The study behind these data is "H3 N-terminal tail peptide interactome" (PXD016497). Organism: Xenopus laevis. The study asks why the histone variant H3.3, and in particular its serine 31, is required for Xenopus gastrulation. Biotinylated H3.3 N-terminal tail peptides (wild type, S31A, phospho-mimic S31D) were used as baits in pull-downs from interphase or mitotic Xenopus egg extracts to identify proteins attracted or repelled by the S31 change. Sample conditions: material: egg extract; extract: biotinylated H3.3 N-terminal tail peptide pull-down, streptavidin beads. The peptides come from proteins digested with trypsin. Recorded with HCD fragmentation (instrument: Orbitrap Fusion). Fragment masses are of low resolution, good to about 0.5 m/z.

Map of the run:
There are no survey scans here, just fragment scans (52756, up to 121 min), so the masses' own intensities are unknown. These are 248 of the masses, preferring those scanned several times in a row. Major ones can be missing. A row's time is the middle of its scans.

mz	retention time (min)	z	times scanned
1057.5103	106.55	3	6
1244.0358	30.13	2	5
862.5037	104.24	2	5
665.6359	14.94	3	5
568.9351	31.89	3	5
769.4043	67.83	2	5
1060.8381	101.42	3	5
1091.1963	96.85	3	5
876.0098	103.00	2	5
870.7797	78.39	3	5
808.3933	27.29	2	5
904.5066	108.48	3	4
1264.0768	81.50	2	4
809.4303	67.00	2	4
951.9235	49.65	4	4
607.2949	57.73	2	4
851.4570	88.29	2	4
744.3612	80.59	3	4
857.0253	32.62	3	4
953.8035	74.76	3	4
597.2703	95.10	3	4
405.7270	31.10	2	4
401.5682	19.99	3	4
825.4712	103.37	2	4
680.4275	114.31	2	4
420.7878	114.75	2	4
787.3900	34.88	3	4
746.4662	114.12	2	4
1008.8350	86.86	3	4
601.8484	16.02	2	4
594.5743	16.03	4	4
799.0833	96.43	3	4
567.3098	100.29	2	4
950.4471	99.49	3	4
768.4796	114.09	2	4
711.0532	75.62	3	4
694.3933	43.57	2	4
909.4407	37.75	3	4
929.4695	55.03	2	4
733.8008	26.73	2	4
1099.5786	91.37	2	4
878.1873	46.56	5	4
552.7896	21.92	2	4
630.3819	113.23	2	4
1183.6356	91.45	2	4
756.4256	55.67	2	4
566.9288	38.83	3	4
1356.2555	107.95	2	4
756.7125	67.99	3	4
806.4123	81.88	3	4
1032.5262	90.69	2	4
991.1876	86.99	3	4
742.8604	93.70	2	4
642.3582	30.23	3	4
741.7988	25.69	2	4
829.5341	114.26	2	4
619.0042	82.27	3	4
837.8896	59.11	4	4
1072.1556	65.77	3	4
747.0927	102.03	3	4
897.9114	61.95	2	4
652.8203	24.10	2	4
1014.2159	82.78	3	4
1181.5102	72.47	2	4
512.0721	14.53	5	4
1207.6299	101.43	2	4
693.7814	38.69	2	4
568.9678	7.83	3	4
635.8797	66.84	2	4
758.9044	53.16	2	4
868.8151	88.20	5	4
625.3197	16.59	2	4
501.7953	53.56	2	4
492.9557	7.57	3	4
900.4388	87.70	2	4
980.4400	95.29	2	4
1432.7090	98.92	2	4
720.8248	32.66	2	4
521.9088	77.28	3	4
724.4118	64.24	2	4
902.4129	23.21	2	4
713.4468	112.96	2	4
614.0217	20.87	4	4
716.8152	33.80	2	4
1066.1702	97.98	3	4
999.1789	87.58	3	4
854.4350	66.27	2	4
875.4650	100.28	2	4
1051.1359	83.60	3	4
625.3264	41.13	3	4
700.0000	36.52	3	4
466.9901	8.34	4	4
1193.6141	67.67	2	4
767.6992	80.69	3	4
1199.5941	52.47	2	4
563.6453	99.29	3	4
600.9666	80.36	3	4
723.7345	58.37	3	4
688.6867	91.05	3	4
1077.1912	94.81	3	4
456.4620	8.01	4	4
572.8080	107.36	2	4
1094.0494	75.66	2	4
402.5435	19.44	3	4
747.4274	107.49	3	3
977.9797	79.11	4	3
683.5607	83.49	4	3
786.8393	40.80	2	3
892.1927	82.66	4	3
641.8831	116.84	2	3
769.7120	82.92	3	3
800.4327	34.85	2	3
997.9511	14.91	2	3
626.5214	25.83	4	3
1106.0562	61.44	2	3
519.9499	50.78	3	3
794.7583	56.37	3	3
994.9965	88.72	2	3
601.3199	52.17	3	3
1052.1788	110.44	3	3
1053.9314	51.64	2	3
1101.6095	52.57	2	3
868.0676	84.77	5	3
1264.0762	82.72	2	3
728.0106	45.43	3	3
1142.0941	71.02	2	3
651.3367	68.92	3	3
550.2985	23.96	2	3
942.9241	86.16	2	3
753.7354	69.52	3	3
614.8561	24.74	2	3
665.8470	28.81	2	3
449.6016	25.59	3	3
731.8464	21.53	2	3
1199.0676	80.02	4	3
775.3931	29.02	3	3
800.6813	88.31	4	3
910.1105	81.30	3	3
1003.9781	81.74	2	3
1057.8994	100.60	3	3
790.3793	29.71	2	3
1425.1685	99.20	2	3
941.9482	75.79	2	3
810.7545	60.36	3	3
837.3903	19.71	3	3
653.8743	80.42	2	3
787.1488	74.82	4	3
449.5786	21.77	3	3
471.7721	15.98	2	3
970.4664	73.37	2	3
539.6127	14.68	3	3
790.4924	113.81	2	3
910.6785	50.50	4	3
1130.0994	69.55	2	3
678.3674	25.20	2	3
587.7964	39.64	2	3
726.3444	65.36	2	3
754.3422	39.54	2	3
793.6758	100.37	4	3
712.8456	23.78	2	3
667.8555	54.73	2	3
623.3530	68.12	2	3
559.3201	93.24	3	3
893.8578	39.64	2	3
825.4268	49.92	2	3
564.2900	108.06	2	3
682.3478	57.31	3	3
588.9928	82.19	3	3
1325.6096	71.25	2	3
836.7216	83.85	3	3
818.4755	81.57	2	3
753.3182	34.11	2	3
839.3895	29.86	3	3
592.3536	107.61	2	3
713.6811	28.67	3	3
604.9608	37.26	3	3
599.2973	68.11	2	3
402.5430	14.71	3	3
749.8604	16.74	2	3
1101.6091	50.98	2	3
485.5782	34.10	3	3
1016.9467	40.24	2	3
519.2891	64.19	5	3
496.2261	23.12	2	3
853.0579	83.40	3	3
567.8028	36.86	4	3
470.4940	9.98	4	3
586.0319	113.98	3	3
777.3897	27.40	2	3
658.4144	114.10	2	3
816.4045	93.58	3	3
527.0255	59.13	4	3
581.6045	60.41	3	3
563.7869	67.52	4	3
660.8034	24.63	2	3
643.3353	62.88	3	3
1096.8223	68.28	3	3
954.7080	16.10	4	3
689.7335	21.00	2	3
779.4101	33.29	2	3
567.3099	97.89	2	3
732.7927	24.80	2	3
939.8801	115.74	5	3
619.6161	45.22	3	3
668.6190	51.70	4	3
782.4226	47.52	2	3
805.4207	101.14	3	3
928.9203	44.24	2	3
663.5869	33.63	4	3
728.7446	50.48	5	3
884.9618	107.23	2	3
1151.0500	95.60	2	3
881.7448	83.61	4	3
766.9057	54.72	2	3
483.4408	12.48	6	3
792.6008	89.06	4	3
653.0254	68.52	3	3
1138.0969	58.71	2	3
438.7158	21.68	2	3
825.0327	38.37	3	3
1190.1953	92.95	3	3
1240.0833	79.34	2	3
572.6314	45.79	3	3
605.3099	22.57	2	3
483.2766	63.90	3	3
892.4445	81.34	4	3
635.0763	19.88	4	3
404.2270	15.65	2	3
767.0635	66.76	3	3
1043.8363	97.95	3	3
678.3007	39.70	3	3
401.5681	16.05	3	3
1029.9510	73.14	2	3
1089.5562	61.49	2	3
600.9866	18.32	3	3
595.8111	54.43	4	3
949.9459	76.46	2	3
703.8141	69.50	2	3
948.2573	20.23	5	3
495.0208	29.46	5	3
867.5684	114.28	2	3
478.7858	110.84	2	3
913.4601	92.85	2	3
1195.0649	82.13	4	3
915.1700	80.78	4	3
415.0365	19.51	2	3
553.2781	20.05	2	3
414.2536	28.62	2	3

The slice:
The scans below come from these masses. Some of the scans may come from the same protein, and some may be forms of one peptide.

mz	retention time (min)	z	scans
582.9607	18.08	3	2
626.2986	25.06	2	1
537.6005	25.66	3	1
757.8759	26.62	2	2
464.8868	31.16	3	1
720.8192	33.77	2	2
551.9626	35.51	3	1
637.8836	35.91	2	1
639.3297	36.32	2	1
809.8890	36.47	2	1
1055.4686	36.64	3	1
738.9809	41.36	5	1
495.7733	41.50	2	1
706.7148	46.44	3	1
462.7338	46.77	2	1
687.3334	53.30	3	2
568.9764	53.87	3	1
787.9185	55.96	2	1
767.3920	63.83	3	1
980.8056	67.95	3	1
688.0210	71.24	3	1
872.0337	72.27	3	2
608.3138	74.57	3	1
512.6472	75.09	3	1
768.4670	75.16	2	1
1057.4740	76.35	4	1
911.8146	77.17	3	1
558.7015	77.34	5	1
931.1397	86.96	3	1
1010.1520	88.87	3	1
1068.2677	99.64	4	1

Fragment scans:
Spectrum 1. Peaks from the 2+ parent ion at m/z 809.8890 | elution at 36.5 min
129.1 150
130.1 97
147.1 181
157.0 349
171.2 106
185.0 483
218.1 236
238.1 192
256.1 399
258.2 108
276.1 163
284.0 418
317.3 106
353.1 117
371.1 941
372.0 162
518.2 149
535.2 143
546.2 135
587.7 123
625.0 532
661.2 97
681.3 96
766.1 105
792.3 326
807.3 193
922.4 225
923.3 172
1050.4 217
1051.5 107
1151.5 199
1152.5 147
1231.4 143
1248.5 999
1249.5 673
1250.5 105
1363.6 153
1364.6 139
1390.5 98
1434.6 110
Explained peaks: 129.1 y1-H2O, 147.1 y1, 157.0 a2, 185.0 b2, 218.1 y2, 238.1 b3-H2O, 256.1 b3, 317.3 y3, 353.1 b4-H2O, 371.1 b4, 372.0 b4 iso1, 546.2 y5, 625.0 y11^2, 807.3 y7, 922.4 y8, 1050.4 y9, 1051.5 y9 iso1, 1151.5 y10, 1152.5 y10 iso1, 1248.5 y11, 1249.5 y11 iso1, 1363.6 y12, 1364.6 y12 iso1, 1434.6 y13
Possible peptides: {"SPADPTQDFNTQVAK": "99%"}
From: Ubiquitin carboxyl-terminal hydrolase (usp5.S, A0A8J0T4P2)

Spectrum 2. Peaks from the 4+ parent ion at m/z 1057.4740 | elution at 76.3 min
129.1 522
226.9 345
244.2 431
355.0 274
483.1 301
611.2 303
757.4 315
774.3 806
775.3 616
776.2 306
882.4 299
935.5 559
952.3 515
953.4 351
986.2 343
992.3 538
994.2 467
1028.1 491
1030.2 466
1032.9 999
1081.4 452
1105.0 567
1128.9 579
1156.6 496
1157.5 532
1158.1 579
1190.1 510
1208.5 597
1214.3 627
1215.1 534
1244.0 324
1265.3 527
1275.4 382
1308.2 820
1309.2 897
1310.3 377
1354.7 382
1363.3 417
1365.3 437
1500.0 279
Explained peaks: 244.2 b2 or b4^2, 774.3 b7, 986.2 b18^2, 1030.2 b19^2, 1081.4 y8, 1128.9 y19^2, 1157.5 y20^2, 1208.5 b11-H2O, 1214.3 y21^2, 1265.3 y22^2
Possible peptides: {"KDNEDTAPEEPEQQSTN(+0.98)GSSVTEVDEVTKQMEEFELR": "30%", "KDN(+0.98)EDTAPEEPEQQSTNGSSVTEVDEVTKQMEEFELR": "10%", "KDNEDTAPEEPEQ(+0.98)QSTNGSSVTEVDEVTKQMEEFELR": "5%", "KDNEDTAPEEPEQQ(+0.98)STNGSSVTEVDEVTKQMEEFELR": "5%", "other": "50%"}
The peaks do not settle the modification site.
From: a variant or close relative of ATP-binding cassette sub-family F member 2 (abcf2.S, A0A8J0SYL0), if the peptide is right

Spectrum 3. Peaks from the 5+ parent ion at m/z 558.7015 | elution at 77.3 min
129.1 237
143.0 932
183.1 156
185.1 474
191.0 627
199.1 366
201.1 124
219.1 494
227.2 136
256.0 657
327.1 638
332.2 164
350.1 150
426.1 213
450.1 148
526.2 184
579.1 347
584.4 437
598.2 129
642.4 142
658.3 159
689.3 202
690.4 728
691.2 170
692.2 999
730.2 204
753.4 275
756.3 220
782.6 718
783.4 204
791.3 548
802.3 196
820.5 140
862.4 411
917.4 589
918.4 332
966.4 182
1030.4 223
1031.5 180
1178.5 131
Explained peaks: 191.0 a2, 219.1 b2, 332.2 b3, 526.2 y4, 584.4 y9^2, 689.3 y5, 690.4 y11^2, 753.4 y20^3, 782.6 y21^3, 802.3 y6, 917.4 y7, 918.4 y7 iso1, 1030.4 y8, 1031.5 y8 iso1
Possible peptides: {"SMLLSAVGGREVPIPDHIDIYHLTR": "99%"}
From: ATP-binding cassette sub-family F member 2 (abcf2.S, A0A8J0SYL0)

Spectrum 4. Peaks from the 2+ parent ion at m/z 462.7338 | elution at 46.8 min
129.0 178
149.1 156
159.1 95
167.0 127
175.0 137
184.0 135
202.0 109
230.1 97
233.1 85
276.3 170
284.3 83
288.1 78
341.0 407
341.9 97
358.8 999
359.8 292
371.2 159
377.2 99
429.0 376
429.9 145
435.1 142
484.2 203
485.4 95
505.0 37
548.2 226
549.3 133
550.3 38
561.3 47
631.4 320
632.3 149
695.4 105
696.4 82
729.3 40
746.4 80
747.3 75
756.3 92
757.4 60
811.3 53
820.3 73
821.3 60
Explained peaks: 175.0 y1, 202.0 a2, 230.1 b2, 288.1 y2, 377.2 b3, 435.1 y3, 548.2 y4, 695.4 y5
Possible peptides: {"NDFLM(+15.99)LR": "99%"}
From: a variant or close relative of Large ribosomal subunit protein uL3 (rpl3.L, Q7ZYR1)

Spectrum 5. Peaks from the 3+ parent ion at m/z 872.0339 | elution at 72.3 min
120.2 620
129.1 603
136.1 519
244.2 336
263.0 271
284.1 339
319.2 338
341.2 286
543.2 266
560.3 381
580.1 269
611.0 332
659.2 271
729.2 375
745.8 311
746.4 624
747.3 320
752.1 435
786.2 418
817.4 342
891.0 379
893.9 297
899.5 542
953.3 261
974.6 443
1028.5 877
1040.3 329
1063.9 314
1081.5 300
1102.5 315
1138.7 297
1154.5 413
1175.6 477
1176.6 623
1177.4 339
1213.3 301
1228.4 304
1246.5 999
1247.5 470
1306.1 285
Explained peaks: 120.2 imm. F, 263.0 y2, 543.2 b4, 752.1 b12^2, 786.2 b6, 899.5 b7, 1028.5 b8, 1175.6 b9, 1176.6 b20^2, 1246.5 b10, 1247.5 b10 iso1
Possible peptides: {"EREQQDLEFAKEMAEDDDDGFP": "90%"}
From: 26S proteasome non-ATPase regulatory subunit 3 (XELAEV_18043155mg, A0A974H2J6)

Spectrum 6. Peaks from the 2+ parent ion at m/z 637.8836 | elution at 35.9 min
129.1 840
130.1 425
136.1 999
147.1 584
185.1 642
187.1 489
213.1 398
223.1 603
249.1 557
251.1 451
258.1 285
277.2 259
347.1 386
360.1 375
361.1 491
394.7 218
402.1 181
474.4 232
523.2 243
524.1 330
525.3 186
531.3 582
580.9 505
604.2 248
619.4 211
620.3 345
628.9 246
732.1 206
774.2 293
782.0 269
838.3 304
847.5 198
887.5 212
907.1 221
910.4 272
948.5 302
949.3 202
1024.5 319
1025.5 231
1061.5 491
Explained peaks: 147.1 y1, 223.1 a2, 251.1 b2, 347.1 b3-H2O, 604.2 a6, 628.9 precursor-H2O^2, 774.2 b8, 887.5 b9, 910.4 y9, 1024.5 y10, 1025.5 y10 iso1
Possible peptides: {"HINPVAAALIQK": "90%"}
From: Serine/threonine-protein kinase PLK1 (plk1, P70032)

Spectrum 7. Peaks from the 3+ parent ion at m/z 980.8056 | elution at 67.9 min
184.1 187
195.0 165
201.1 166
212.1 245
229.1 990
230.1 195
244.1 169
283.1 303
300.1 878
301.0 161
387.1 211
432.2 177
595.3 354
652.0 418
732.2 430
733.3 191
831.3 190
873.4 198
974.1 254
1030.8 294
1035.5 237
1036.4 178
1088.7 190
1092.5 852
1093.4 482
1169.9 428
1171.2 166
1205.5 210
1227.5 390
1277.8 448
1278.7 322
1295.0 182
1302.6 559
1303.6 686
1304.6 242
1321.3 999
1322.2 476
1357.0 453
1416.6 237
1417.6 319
Explained peaks: 201.1 a2, 212.1 b2-NH3, 229.1 b2, 283.1 b3-NH3, 300.1 b3, 387.1 b4, 432.2 y4, 595.3 y5, 652.0 y12^2, 732.2 y6, 733.3 y6 iso1, 831.3 y7, 873.4 y16^2, 974.1 y18^2, 1030.8 y19^2, 1035.5 y9, 1036.4 y9 iso1, 1092.5 y10, 1093.4 y10 iso1, 1169.9 y21^2, 1205.5 y11, 1227.5 y22^2, 1277.8 y23^2, 1302.6 y12, 1321.3 y24^2, 1357.0 y25^2, 1416.6 y13
Possible peptides: {"NNASTDYDLSDKSINPLGGFVHYGEVK": "99%"}
From: Large ribosomal subunit protein uL3 (rpl3.L, Q7ZYR1)

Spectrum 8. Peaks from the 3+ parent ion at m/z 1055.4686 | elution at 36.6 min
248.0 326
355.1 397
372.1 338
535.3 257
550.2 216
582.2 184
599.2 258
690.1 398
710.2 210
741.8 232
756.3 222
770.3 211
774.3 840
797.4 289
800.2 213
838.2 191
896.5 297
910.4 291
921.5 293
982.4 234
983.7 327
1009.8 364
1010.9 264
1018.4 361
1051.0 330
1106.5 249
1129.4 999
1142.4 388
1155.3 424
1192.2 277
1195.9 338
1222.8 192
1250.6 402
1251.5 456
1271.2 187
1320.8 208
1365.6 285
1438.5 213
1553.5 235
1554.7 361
Explained peaks: 248.0 y2, 756.3 b7-H2O, 774.3 b7, 797.4 b14-H2O^2, 896.5 y17-H2O^2, 982.4 b9-H2O, 1018.4 y19^2, 1106.5 y10, 1129.4 b10, 1195.9 y22^2, 1250.6 y12, 1365.6 y13, 1553.5 y15
Possible peptides: {"KDNEDTAPEEPEQQSTN(+0.98)GSSVTEVDEVTK": "80%", "other": "20%"}
From: a variant or close relative of ATP-binding cassette sub-family F member 2 (abcf2.S, A0A8J0SYL0), if the peptide is right

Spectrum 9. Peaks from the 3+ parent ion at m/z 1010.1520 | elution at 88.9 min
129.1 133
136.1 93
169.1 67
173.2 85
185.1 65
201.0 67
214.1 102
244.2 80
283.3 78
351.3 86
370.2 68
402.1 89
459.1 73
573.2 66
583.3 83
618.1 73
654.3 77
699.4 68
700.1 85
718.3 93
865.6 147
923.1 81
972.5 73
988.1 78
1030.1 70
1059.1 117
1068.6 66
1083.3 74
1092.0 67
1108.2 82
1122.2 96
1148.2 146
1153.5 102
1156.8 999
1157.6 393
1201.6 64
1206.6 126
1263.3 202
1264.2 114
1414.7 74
Explained peaks: 129.1 y1-H2O, 173.2 a2, 201.0 b2, 351.3 y3, 618.1 b6, 699.4 b7-H2O, 700.1 y19-H2O^3 or b7-NH3, 865.6 y15^2, 923.1 y16^2, 972.5 y8, 1108.2 y20^2, 1156.8 y21^2, 1263.3 y23^2, 1414.7 y26^2
Possible peptides: {"EAFGVNVPVTGIDAMNPSTREDFTEFGK": "90%"}
From: Eukaryotic translation initiation factor 3 subunit J (eif3j, Q6INR1)

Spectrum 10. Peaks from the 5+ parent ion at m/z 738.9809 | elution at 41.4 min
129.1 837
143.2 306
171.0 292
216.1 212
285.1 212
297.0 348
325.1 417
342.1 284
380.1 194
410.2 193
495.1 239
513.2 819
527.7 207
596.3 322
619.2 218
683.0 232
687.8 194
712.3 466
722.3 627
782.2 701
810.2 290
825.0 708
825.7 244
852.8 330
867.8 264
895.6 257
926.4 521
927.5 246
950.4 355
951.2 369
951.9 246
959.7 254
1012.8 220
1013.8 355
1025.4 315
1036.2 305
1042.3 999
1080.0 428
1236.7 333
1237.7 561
Explained peaks: 143.2 a2 or b3^2, 171.0 b2, 285.1 b3, 325.1 y3-H2O or b4-NH3, 342.1 b4, 513.2 y5, 527.7 y10^2, 596.3 y11^2, 712.3 b8, 825.0 y23^3, 852.8 y16^2, 926.4 y9, 927.5 y9 iso1, 1012.8 y28^3, 1236.7 y23^2
Possible peptides: {"LGNGLLSGEYSKPALEKDNDTAPEHKGLQDGIAPR": "90%"}
From: Ubiquitin carboxyl-terminal hydrolase (usp5.S, A0A8J0T4P2)

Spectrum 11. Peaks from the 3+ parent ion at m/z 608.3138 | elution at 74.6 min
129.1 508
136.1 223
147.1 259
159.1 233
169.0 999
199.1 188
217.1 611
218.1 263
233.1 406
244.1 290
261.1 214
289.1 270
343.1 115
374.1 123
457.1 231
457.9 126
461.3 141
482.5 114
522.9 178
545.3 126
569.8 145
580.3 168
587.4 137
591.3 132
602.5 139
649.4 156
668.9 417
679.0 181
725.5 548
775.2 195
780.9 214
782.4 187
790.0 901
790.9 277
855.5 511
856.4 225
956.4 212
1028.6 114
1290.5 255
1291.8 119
Explained peaks: 129.1 y1-H2O, 136.1 imm. Y, 147.1 y1, 217.1 a2, 244.1 b4^2, 289.1 y3, 374.1 b3, 522.9 y9^2, 580.3 b9-H2O^2, 587.4 y10^2, 602.5 precursor-H2O^3, 668.9 y11^2, 725.5 y12^2, 775.2 y7, 780.9 y13-H2O^2, 790.0 y13^2, 855.5 y14^2
Possible peptides: {"LMELYERLEELDAAK": "99%"}
From: ATP-binding cassette sub-family F member 2 (abcf2.S, A0A8J0SYL0)

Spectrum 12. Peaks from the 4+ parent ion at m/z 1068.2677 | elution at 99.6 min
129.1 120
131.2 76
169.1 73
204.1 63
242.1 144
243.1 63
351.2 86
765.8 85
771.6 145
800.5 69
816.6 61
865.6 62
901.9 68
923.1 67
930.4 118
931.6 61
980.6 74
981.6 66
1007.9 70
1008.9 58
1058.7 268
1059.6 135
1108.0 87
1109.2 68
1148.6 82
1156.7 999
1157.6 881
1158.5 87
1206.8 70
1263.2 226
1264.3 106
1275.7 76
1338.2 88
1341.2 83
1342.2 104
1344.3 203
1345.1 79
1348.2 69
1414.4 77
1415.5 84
Against scan 9, this peptide measures about 1241.61 Da heavier. The peaks in common include that scan's y3, y15^2, y16^2, y20^2, y21^2 and y23^2.
Explained peaks: 129.1 y1-H2O, 204.1 y2, 242.1 b2, 351.2 y3, 771.6 y21^3, 865.6 y15^2, 923.1 y16^2, 930.4 b8, 931.6 b8 iso1, 1007.9 y18^2, 1058.7 y19^2, 1108.0 y20^2, 1156.7 y21^2, 1263.2 y23^2, 1341.2 y25^2
Possible peptides: {"LQEDSDLELAKEAFGVNVPVTGIDAMNPSTREDFTEFGK": "90%"}
From: Eukaryotic translation initiation factor 3 subunit J (eif3j, Q6INR1)

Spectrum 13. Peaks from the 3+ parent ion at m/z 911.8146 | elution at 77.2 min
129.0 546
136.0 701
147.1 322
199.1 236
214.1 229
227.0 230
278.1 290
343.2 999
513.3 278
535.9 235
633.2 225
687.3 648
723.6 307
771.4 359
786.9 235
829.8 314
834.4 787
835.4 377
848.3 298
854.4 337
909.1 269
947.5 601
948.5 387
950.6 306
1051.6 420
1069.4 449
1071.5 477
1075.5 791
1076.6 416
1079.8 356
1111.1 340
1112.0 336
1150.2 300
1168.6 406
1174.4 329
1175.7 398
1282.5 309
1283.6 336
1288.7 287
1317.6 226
Explained peaks: 129.0 y1-H2O, 136.0 imm. Y, 147.1 y1, 343.2 y3, 513.3 b4, 633.2 b12-H2O^2 or b12-NH3^2, 687.3 y7, 723.6 b13^2, 771.4 b14-H2O^2, 786.9 y22^3, 829.8 b15^2, 834.4 y8, 835.4 y8 iso1, 947.5 y9, 948.5 y9 iso1, 950.6 b17^2, 1069.4 b10, 1075.5 y10, 1076.6 y10 iso1, 1111.1 y21^2, 1168.6 b11, 1174.4 y11, 1282.5 b12, 1288.7 y12, 1317.6 y24^2
Possible peptides: {"VYLHPAASETVNYNVQLFGSSLPVK": "99%"}
From: Nuclear pore complex protein Nup133 (XELAEV_18018579mg, A0A974DD84)

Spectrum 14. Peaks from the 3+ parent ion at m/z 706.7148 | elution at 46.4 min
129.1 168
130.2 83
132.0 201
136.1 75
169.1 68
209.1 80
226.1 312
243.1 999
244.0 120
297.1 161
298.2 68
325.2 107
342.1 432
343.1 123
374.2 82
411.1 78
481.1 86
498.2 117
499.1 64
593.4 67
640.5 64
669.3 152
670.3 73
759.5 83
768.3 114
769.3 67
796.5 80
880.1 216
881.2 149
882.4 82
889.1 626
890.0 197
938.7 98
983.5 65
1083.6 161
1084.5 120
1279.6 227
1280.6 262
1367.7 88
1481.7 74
Explained peaks: 129.1 y1-H2O, 226.1 b2-NH3, 243.1 b2, 342.1 b3, 374.2 y3, 640.5 y12^2, 669.3 y6, 670.3 y6 iso1, 768.3 y7, 769.3 y7 iso1, 880.1 y17-H2O^2, 889.1 y17^2, 938.7 y18^2, 1083.6 y10, 1084.5 y10 iso1, 1279.6 y12
Possible peptides: {"NQVPAQNSPVTTLVSHANIK": "90%"}
From: Ankyrin repeat domain-containing protein 17 (LOC108704484, A0A8J1M1Q9)

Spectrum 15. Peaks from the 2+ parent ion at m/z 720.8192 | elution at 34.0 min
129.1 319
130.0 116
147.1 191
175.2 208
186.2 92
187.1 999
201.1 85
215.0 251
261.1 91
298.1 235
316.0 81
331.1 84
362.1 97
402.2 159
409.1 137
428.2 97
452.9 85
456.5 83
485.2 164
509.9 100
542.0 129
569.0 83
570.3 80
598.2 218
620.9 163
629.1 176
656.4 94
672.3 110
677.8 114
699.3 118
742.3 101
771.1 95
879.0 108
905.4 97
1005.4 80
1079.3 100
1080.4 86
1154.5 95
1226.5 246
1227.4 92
Explained peaks: 129.1 y1-H2O, 147.1 y1, 187.1 a2, 215.0 b2, 298.1 y2, 362.1 b3, 409.1 y3-H2O, 542.0 y4, 629.1 y5, 699.3 b6, 742.3 y6, 1079.3 y9, 1080.4 y9 iso1, 1226.5 y10, 1227.4 y10 iso1
Possible peptides: {"TIFAEHISDEC(+47.98)K": "90%"}
From: Large ribosomal subunit protein uL3 (rpl3.L, Q7ZYR1)

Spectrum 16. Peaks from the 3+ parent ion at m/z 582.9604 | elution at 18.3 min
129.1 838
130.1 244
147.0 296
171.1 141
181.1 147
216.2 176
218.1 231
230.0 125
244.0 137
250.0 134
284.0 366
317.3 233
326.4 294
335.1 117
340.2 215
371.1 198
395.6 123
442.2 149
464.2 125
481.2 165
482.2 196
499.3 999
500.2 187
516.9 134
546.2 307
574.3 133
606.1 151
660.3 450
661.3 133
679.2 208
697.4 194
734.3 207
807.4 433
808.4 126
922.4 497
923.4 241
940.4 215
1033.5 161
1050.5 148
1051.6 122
Relative to scan 1, the neutral mass is about 128.10 Da heavier. Shared peaks include scan 1's y1, y2, y3, y5, y7, y8 and y9. Shifted by that mass: that scan's b4 to 499.3 (b5 here).
Explained peaks: 129.1 y1-H2O, 147.0 y1, 216.2 b2, 218.1 y2, 250.0 b5^2, 317.3 y3, 481.2 b5-H2O, 482.2 b5-NH3, 499.3 b5, 500.2 b5 iso1, 516.9 y9-H2O^2, 546.2 y5, 660.3 y6, 661.3 y6 iso1, 679.2 b7-H2O, 697.4 b7, 807.4 y7, 808.4 y7 iso1, 922.4 y8, 923.4 y8 iso1, 940.4 b9, 1033.5 y9-NH3, 1050.5 y9, 1051.6 y9 iso1
Possible peptides: {"KSPADPTQDFNTQVAK": "99%"}
From: Ubiquitin carboxyl-terminal hydrolase (usp5.S, A0A8J0T4P2)

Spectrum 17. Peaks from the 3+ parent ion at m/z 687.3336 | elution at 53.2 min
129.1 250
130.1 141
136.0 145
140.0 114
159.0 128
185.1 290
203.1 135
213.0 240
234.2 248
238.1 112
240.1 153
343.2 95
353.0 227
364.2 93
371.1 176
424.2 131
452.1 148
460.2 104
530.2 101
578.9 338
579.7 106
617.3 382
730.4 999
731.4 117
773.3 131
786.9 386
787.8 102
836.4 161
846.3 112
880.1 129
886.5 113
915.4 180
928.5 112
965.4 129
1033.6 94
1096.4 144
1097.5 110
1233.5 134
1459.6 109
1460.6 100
Explained peaks: 129.1 y1-H2O, 203.1 a2, 213.0 b2-H2O, 234.2 y2, 371.1 b4-H2O, 460.2 a5, 617.3 y11^2, 730.4 y13^2, 786.9 y14^2, 836.4 y8, 880.1 y16^2, 915.4 y17^2, 965.4 y9, 1096.4 y10, 1097.5 y10 iso1, 1233.5 y11, 1459.6 y13, 1460.6 y13 iso1
Possible peptides: {"ETASVLPEHMEESLSSVSK": "99%"}
From: Nuclear pore complex protein Nup133 (XELAEV_18018579mg, A0A974DD84)

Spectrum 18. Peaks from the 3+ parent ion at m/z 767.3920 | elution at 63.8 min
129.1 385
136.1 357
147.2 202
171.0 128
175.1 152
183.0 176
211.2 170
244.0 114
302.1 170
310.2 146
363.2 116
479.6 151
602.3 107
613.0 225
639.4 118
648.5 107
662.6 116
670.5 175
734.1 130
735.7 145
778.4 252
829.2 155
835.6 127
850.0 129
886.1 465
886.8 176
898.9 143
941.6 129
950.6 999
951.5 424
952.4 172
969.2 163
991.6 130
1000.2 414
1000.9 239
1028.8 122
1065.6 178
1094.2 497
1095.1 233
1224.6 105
Explained peaks: 171.0 b2, 175.1 y1, 302.1 b3, 613.0 y10^2, 670.5 y11^2, 778.4 y13^2, 886.1 y15^2, 941.6 y16-H2O^2, 950.6 y16^2, 1000.2 y17^2, 1065.6 y18^2, 1094.2 y19^2, 1224.6 y10
Possible peptides: {"LGMVETDSQDRPLDEVQVLR": "99%"}
From: Peptidyl-prolyl cis-trans isomerase (LOC398596, Q7ZZW0)

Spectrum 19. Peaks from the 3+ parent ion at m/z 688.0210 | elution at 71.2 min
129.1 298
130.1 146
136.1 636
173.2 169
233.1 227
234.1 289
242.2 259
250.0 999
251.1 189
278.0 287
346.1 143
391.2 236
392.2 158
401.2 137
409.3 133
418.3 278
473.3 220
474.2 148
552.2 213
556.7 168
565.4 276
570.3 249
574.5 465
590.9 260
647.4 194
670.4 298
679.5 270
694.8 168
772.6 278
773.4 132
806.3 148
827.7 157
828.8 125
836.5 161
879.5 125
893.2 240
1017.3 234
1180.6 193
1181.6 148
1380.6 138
Explained peaks: 129.1 y1-H2O, 136.1 imm. Y, 234.1 y2, 250.0 a2, 278.0 b2, 391.2 b3, 574.5 y5, 590.9 y10^2, 647.4 y11^2, 772.6 y13^2, 836.5 y14^2, 893.2 y15^2, 1017.3 y9, 1180.6 y10, 1181.6 y10 iso1, 1380.6 y12
Possible peptides: {"NYLQYSLYDQAEKLVSK": "99%"}
From: 26S proteasome non-ATPase regulatory subunit 3 (XELAEV_18043155mg, A0A974H2J6)

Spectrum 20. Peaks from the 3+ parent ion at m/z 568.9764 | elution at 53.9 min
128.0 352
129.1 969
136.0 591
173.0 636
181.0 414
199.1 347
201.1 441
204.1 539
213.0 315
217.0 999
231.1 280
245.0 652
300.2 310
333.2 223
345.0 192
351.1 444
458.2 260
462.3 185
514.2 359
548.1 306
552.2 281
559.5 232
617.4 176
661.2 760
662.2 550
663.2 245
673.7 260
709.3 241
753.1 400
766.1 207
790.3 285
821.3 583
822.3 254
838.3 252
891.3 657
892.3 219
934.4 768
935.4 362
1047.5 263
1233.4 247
Explained peaks: 129.1 y1-H2O, 173.0 a2, 201.1 b2, 231.1 y4^2, 548.1 y5, 617.4 y12^2, 673.7 y13^2, 709.3 y14^2, 753.1 y15^2, 821.3 y8, 822.3 y8 iso1, 934.4 y9, 935.4 y9 iso1, 1047.5 y10, 1233.4 y12
Possible peptides: {"VTSAIDAILSADSASRK": "99%"}
From: Ubiquitin carboxyl-terminal hydrolase (usp5.S, A0A8J0T4P2)

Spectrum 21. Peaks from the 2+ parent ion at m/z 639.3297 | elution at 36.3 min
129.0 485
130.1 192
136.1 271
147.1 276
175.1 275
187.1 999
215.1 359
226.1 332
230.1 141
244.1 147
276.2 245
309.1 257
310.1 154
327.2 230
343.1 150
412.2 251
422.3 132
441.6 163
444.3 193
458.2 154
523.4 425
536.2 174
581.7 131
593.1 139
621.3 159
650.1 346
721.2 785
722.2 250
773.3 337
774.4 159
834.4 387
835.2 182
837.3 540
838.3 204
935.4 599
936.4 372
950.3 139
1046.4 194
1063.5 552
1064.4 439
Explained peaks: 175.1 y1, 187.1 a2, 215.1 b2, 276.2 y2, 343.1 b3, 444.3 b4, 536.2 y4, 650.1 y5, 721.2 y6, 722.2 y6 iso1, 834.4 y7, 835.2 y7 iso1, 935.4 y8, 936.4 y8 iso1, 1046.4 y9-NH3, 1063.5 y9, 1064.4 y9 iso1
Possible peptides: {"TLQTLANMETR": "99%"}
From: Nuclear pore complex protein Nup133 (XELAEV_18018579mg, A0A974DD84)

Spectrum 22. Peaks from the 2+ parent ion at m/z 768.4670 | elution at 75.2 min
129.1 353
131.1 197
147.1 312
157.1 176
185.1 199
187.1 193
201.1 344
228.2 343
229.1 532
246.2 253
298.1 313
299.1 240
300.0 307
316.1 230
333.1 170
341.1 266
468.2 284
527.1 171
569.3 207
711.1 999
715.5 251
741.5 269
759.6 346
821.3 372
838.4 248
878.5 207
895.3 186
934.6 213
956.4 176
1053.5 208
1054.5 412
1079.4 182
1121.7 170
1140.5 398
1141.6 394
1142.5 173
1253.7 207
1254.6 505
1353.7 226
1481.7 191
Explained peaks: 157.1 y1-H2O, 187.1 b2, 300.0 b3, 468.2 b5-H2O, 527.1 y4, 569.3 y10^2, 711.1 y13^2, 741.5 y6, 759.6 precursor-H2O^2, 838.4 y7, 878.5 b9-H2O, 934.6 y8-NH3
Possible peptides: {"DALVSVLPTIRVPR": "99%"}
From: Ubiquitin carboxyl-terminal hydrolase (usp5.S, A0A8J0T4P2)

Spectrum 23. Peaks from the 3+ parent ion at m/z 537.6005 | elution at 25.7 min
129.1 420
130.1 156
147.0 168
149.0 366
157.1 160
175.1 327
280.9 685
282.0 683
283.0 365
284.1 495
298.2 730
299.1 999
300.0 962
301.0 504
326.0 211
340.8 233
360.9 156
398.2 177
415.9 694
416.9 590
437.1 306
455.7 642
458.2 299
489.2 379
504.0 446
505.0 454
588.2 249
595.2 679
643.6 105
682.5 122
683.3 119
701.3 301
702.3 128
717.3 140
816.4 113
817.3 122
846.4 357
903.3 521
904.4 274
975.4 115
Explained peaks: 157.1 y1-H2O, 175.1 y1, 298.2 b5^2, 326.0 b3-NH3, 398.2 b7^2, 455.7 b8^2, 458.2 b4, 489.2 y4, 588.2 y5, 595.2 b5, 701.3 y6, 702.3 y6 iso1, 816.4 y7, 903.3 y8, 904.4 y8 iso1
Possible peptides: {"ARDDHISDLVNEAR": "99%"}
From: ATPase, H+ transporting, lysosomal 31kDa, V1 subunit E1 L homeolog (atp6v1e1.L, Q7SZ08)

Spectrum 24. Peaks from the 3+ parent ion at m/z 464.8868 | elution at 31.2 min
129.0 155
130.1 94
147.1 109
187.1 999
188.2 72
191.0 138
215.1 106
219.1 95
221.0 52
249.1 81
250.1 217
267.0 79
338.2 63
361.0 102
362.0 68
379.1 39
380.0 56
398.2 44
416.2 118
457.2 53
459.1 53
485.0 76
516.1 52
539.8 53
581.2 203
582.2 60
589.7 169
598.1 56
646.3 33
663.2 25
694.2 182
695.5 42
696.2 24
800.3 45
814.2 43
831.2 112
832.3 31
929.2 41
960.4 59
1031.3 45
Against scan 15, this peptide measures about 47.99 Da lighter. The peaks in common include scan 15's b2 and y1. Shifted by that mass: scan 15's y2 to 250.1, y5 to 581.2, y6 to 694.2, y9 to 1031.3.
Explained peaks: 129.0 y1-H2O, 147.1 y1, 187.1 a2, 215.1 b2, 250.1 y2, 361.0 y3-H2O, 379.1 y3, 416.2 y7^2, 516.1 y9^2, 581.2 y5, 582.2 y5 iso1, 589.7 y10^2, 646.3 y11^2, 694.2 y6, 814.2 y7-NH3, 831.2 y7, 832.3 y7 iso1, 960.4 y8, 1031.3 y9
Possible peptides: {"TIFAEHISDECK": "99%"}
From: Large ribosomal subunit protein uL3 (rpl3.L, Q7ZYR1)

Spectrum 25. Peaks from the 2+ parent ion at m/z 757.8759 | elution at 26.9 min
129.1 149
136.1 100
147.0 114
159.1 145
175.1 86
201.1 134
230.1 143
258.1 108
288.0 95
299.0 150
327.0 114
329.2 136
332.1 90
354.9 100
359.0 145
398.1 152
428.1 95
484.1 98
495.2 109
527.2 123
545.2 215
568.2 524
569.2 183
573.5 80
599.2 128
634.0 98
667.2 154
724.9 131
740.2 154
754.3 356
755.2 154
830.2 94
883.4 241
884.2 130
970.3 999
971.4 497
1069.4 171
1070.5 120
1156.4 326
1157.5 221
Explained peaks: 159.1 b2, 175.1 y1, 230.1 b3, 329.2 y3, 359.0 b4, 428.1 b5-H2O, 527.2 b6-H2O, 545.2 b6, 568.2 y6, 569.2 y6 iso1, 667.2 y7, 754.3 y8, 755.2 y8 iso1, 830.2 b9-H2O, 883.4 y9, 884.2 y9 iso1, 970.3 y10, 971.4 y10 iso1, 1069.4 y11, 1070.5 y11 iso1, 1156.4 y12, 1157.5 y12 iso1
Possible peptides: {"SAAESVSESVPAAGPR": "99%"}
From: Ubiquitin carboxyl-terminal hydrolase (usp5.S, A0A8J0T4P2)

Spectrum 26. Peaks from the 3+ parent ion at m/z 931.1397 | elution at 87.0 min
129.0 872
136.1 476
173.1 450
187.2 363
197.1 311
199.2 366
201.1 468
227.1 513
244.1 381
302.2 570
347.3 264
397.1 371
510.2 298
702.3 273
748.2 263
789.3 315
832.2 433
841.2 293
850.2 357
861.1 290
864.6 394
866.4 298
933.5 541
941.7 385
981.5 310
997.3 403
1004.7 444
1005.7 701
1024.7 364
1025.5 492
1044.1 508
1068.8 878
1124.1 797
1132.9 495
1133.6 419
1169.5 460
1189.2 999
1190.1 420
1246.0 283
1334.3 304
Explained peaks: 129.0 y1-H2O, 136.1 imm. Y, 173.1 a2, 201.1 b2, 302.2 b3, 347.3 y3, 510.2 b5-H2O, 864.6 y22^3, 933.5 y7, 1025.5 y17^2, 1068.8 y18^2, 1132.9 y19^2, 1189.2 y20^2, 1246.0 y21^2
Possible peptides: {"AETLLQSEELNSLKTNSYFEFSLK": "90%"}
From: Nuclear pore complex protein Nup133 (XELAEV_18018579mg, A0A974DD84)

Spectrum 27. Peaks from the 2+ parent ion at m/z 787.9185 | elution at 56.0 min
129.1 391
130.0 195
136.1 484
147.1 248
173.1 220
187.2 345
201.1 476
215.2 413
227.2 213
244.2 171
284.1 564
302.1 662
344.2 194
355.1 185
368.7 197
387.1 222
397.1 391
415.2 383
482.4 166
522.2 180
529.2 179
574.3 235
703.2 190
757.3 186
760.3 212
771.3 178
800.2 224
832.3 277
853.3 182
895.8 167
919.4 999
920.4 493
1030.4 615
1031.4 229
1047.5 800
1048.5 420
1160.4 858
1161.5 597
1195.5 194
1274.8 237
Explained peaks: 129.1 y1-H2O, 147.1 y1, 173.1 a2, 201.1 b2, 284.1 b3-H2O, 302.1 b3, 387.1 a4, 397.1 b4-H2O, 415.2 b4, 574.3 y5, 703.2 y6, 832.3 y7, 919.4 y8, 920.4 y8 iso1, 1030.4 y9-NH3, 1031.4 y9-NH3 iso1, 1047.5 y9, 1048.5 y9 iso1, 1160.4 y10, 1161.5 y10 iso1
Possible peptides: {"AETLLQSEELNSLK": "99%"}
From: Nuclear pore complex protein Nup133 (XELAEV_18018579mg, A0A974DD84)

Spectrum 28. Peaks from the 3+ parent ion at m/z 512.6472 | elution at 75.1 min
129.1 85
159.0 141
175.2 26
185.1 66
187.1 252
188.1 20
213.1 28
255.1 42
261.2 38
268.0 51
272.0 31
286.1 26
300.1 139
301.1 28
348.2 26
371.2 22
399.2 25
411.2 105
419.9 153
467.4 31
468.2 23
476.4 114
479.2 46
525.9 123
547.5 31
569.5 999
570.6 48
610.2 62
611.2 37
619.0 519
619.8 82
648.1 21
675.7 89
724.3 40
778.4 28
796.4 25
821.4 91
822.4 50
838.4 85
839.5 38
Same neutral mass as scan 22, at another charge and at about the same time. Shared peaks include scan 22's b2, b3, y7 and y10^2.
Explained peaks: 159.0 a2, 175.2 y1, 187.1 b2, 300.1 b3, 399.2 b4, 411.2 y7-NH3^2 or y7-H2O^2, 419.9 y7^2, 476.4 y8^2, 525.9 y9^2, 569.5 y10^2, 619.0 y11^2, 675.7 y12^2, 821.4 y7-NH3, 822.4 y7-NH3 iso1, 838.4 y7, 839.5 y7 iso1
Possible peptides: {"DALVSVLPTIRVPR": "99%"}
From: Ubiquitin carboxyl-terminal hydrolase (usp5.S, A0A8J0T4P2)

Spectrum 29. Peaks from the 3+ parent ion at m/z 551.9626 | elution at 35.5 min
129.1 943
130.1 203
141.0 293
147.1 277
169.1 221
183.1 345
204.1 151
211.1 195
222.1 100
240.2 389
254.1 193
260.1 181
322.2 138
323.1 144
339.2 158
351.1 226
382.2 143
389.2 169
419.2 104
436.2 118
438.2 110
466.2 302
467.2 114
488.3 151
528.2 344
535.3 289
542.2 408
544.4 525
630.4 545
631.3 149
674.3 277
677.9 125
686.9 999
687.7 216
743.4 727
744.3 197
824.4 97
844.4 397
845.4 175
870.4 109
Explained peaks: 129.1 y1-H2O, 141.0 a2, 147.1 y1, 169.1 b2, 204.1 y2, 389.2 y7^2, 419.2 y4, 535.3 y10-H2O^2, 544.4 y10^2, 630.4 y12^2, 677.9 y13-H2O^2, 686.9 y13^2, 743.4 y14^2
Possible peptides: {"APLLGDGPRPFNQSGK": "99%"}
From: pre-mRNA 3' end processing protein WDR33 (wdr33.S, A0A1L8G4F1)

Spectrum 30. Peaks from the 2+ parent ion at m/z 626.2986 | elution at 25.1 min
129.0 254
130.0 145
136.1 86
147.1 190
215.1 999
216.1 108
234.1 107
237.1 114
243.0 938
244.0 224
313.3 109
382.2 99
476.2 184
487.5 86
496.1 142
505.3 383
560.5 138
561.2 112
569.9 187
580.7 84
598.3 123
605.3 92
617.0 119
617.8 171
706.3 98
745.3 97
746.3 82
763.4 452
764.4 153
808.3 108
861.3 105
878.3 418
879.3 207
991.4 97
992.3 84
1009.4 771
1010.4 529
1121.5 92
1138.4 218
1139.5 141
Explained peaks: 129.0 y1-H2O, 147.1 y1, 215.1 a2, 234.1 y2, 243.0 b2, 476.2 y5, 496.1 y9-H2O^2, 505.3 y9^2, 569.9 y10^2, 605.3 y6, 991.4 y9-H2O, 1009.4 y9, 1010.4 y9 iso1, 1138.4 y10, 1139.5 y10 iso1
Possible peptides: {"IEEM(+15.99)KENAGSK": "45%", "EIEM(+15.99)KENAGSK": "25%", "other": "30%"}
Two adjacent residues could be the other way round.

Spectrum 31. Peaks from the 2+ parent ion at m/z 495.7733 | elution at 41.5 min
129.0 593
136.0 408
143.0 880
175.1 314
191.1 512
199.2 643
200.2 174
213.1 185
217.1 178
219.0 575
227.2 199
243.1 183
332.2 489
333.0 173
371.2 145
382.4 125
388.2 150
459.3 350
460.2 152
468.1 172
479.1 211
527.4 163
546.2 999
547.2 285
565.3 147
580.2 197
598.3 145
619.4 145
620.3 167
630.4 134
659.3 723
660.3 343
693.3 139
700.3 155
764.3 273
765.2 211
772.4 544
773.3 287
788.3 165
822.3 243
Explained peaks: 175.1 y1, 191.1 a2, 219.0 b2, 332.2 b3, 371.2 y4-NH3, 388.2 y4, 459.3 y5, 546.2 y6, 547.2 y6 iso1, 659.3 y7, 660.3 y7 iso1, 772.4 y8, 773.3 y8 iso1, 788.3 a9
Possible peptides: {"SMLLSAVGGR": "99%"}
From: ATP-binding cassette sub-family F member 2 (abcf2.S, A0A8J0SYL0)

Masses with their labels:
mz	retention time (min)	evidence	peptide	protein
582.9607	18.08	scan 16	KSPADPTQDFNTQVAK	usp5.S
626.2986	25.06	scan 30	IEEM(+15.99)KENAGSK (only a guess)	-
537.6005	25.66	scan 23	ARDDHISDLVNEAR	atp6v1e1.L
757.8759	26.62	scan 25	SAAESVSESVPAAGPR	usp5.S
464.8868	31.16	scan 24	TIFAEHISDECK	rpl3.L
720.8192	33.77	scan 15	TIFAEHISDEC(+47.98)K	rpl3.L
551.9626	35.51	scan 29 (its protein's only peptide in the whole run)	APLLGDGPRPFNQSGK	wdr33.S (rests on one peptide)
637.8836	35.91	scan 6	HINPVAAALIQK	plk1
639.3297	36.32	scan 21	TLQTLANMETR	Nuclear pore complex protein Nup133 (A0A974DD84)
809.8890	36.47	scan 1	SPADPTQDFNTQVAK	usp5.S
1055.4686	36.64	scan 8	KDNEDTAPEEPEQQSTN(+0.98)GSSVTEVDEVTK (uncertain)	a variant or close relative of abcf2.S, if the peptide is right
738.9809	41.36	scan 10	LGNGLLSGEYSKPALEKDNDTAPEHKGLQDGIAPR	usp5.S
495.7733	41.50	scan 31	SMLLSAVGGR	abcf2.S
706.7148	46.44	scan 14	NQVPAQNSPVTTLVSHANIK	Ankyrin repeat domain-containing protein 17 (A0A8J1M1Q9)
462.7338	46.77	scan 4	NDFLM(+15.99)LR	a variant or close relative of rpl3.L
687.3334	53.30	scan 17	ETASVLPEHMEESLSSVSK	Nuclear pore complex protein Nup133 (A0A974DD84)
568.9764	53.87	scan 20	VTSAIDAILSADSASRK	usp5.S
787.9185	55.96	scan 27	AETLLQSEELNSLK	Nuclear pore complex protein Nup133 (A0A974DD84)
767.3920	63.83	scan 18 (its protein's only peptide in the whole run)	LGMVETDSQDRPLDEVQVLR	Peptidyl-prolyl cis-trans isomerase (Q7ZZW0) (rests on one peptide)
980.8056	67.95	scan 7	NNASTDYDLSDKSINPLGGFVHYGEVK	rpl3.L
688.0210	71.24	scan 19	NYLQYSLYDQAEKLVSK	26S proteasome non-ATPase regulatory subunit 3 (A0A974H2J6)
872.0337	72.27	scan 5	EREQQDLEFAKEMAEDDDDGFP	26S proteasome non-ATPase regulatory subunit 3 (A0A974H2J6)
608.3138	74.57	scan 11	LMELYERLEELDAAK	abcf2.S
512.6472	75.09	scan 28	DALVSVLPTIRVPR	usp5.S
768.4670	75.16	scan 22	DALVSVLPTIRVPR	usp5.S
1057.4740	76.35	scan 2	KDNEDTAPEEPEQQSTN(+0.98)GSSVTEVDEVTKQMEEFELR (only a guess)	a variant or close relative of abcf2.S, if the peptide is right
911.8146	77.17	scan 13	VYLHPAASETVNYNVQLFGSSLPVK	Nuclear pore complex protein Nup133 (A0A974DD84)
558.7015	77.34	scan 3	SMLLSAVGGREVPIPDHIDIYHLTR	abcf2.S
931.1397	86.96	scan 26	AETLLQSEELNSLKTNSYFEFSLK	Nuclear pore complex protein Nup133 (A0A974DD84)
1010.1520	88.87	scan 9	EAFGVNVPVTGIDAMNPSTREDFTEFGK	eif3j
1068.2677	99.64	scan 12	LQEDSDLELAKEAFGVNVPVTGIDAMNPSTREDFTEFGK	eif3j

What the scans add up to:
- Scans 1, 10, 16, 20, 22, 25 and 28: 6 peptides of Ubiquitin carboxyl-terminal hydrolase (usp5.S, A0A8J0T4P2). These scans cover residues 6-19, 146-162, 363-413 and 775-790 of its 855 residues.
- Scans 3, 11 and 31: 3 peptides of ATP-binding cassette sub-family F member 2 (abcf2.S, A0A8J0SYL0). These scans cover residues 120-144 and 184-198 of its 614 residues. Scans 2 and 8 may belong here too.
- Scans 4, 7, 15 and 24: 3 peptides of Large ribosomal subunit protein uL3 (rpl3.L, Q7ZYR1) or of its close relatives.
- Scans 5 and 19: 2 peptides of 26S proteasome non-ATPase regulatory subunit 3 (XELAEV_18043155mg, A0A974H2J6). These scans cover residues 270-286 and 526-547 of its 547 residues.
- Scans 9 and 12: 2 peptides of Eukaryotic translation initiation factor 3 subunit J (eif3j, Q6INR1). These scans cover residues 119-157 of its 255 residues.
- Scans 13, 17, 21, 26 and 27: 5 peptides of Nuclear pore complex protein Nup133 (XELAEV_18018579mg, A0A974DD84). These scans cover residues 61-85, 467-485, 936-946 and 1106-1129 of its 1140 residues.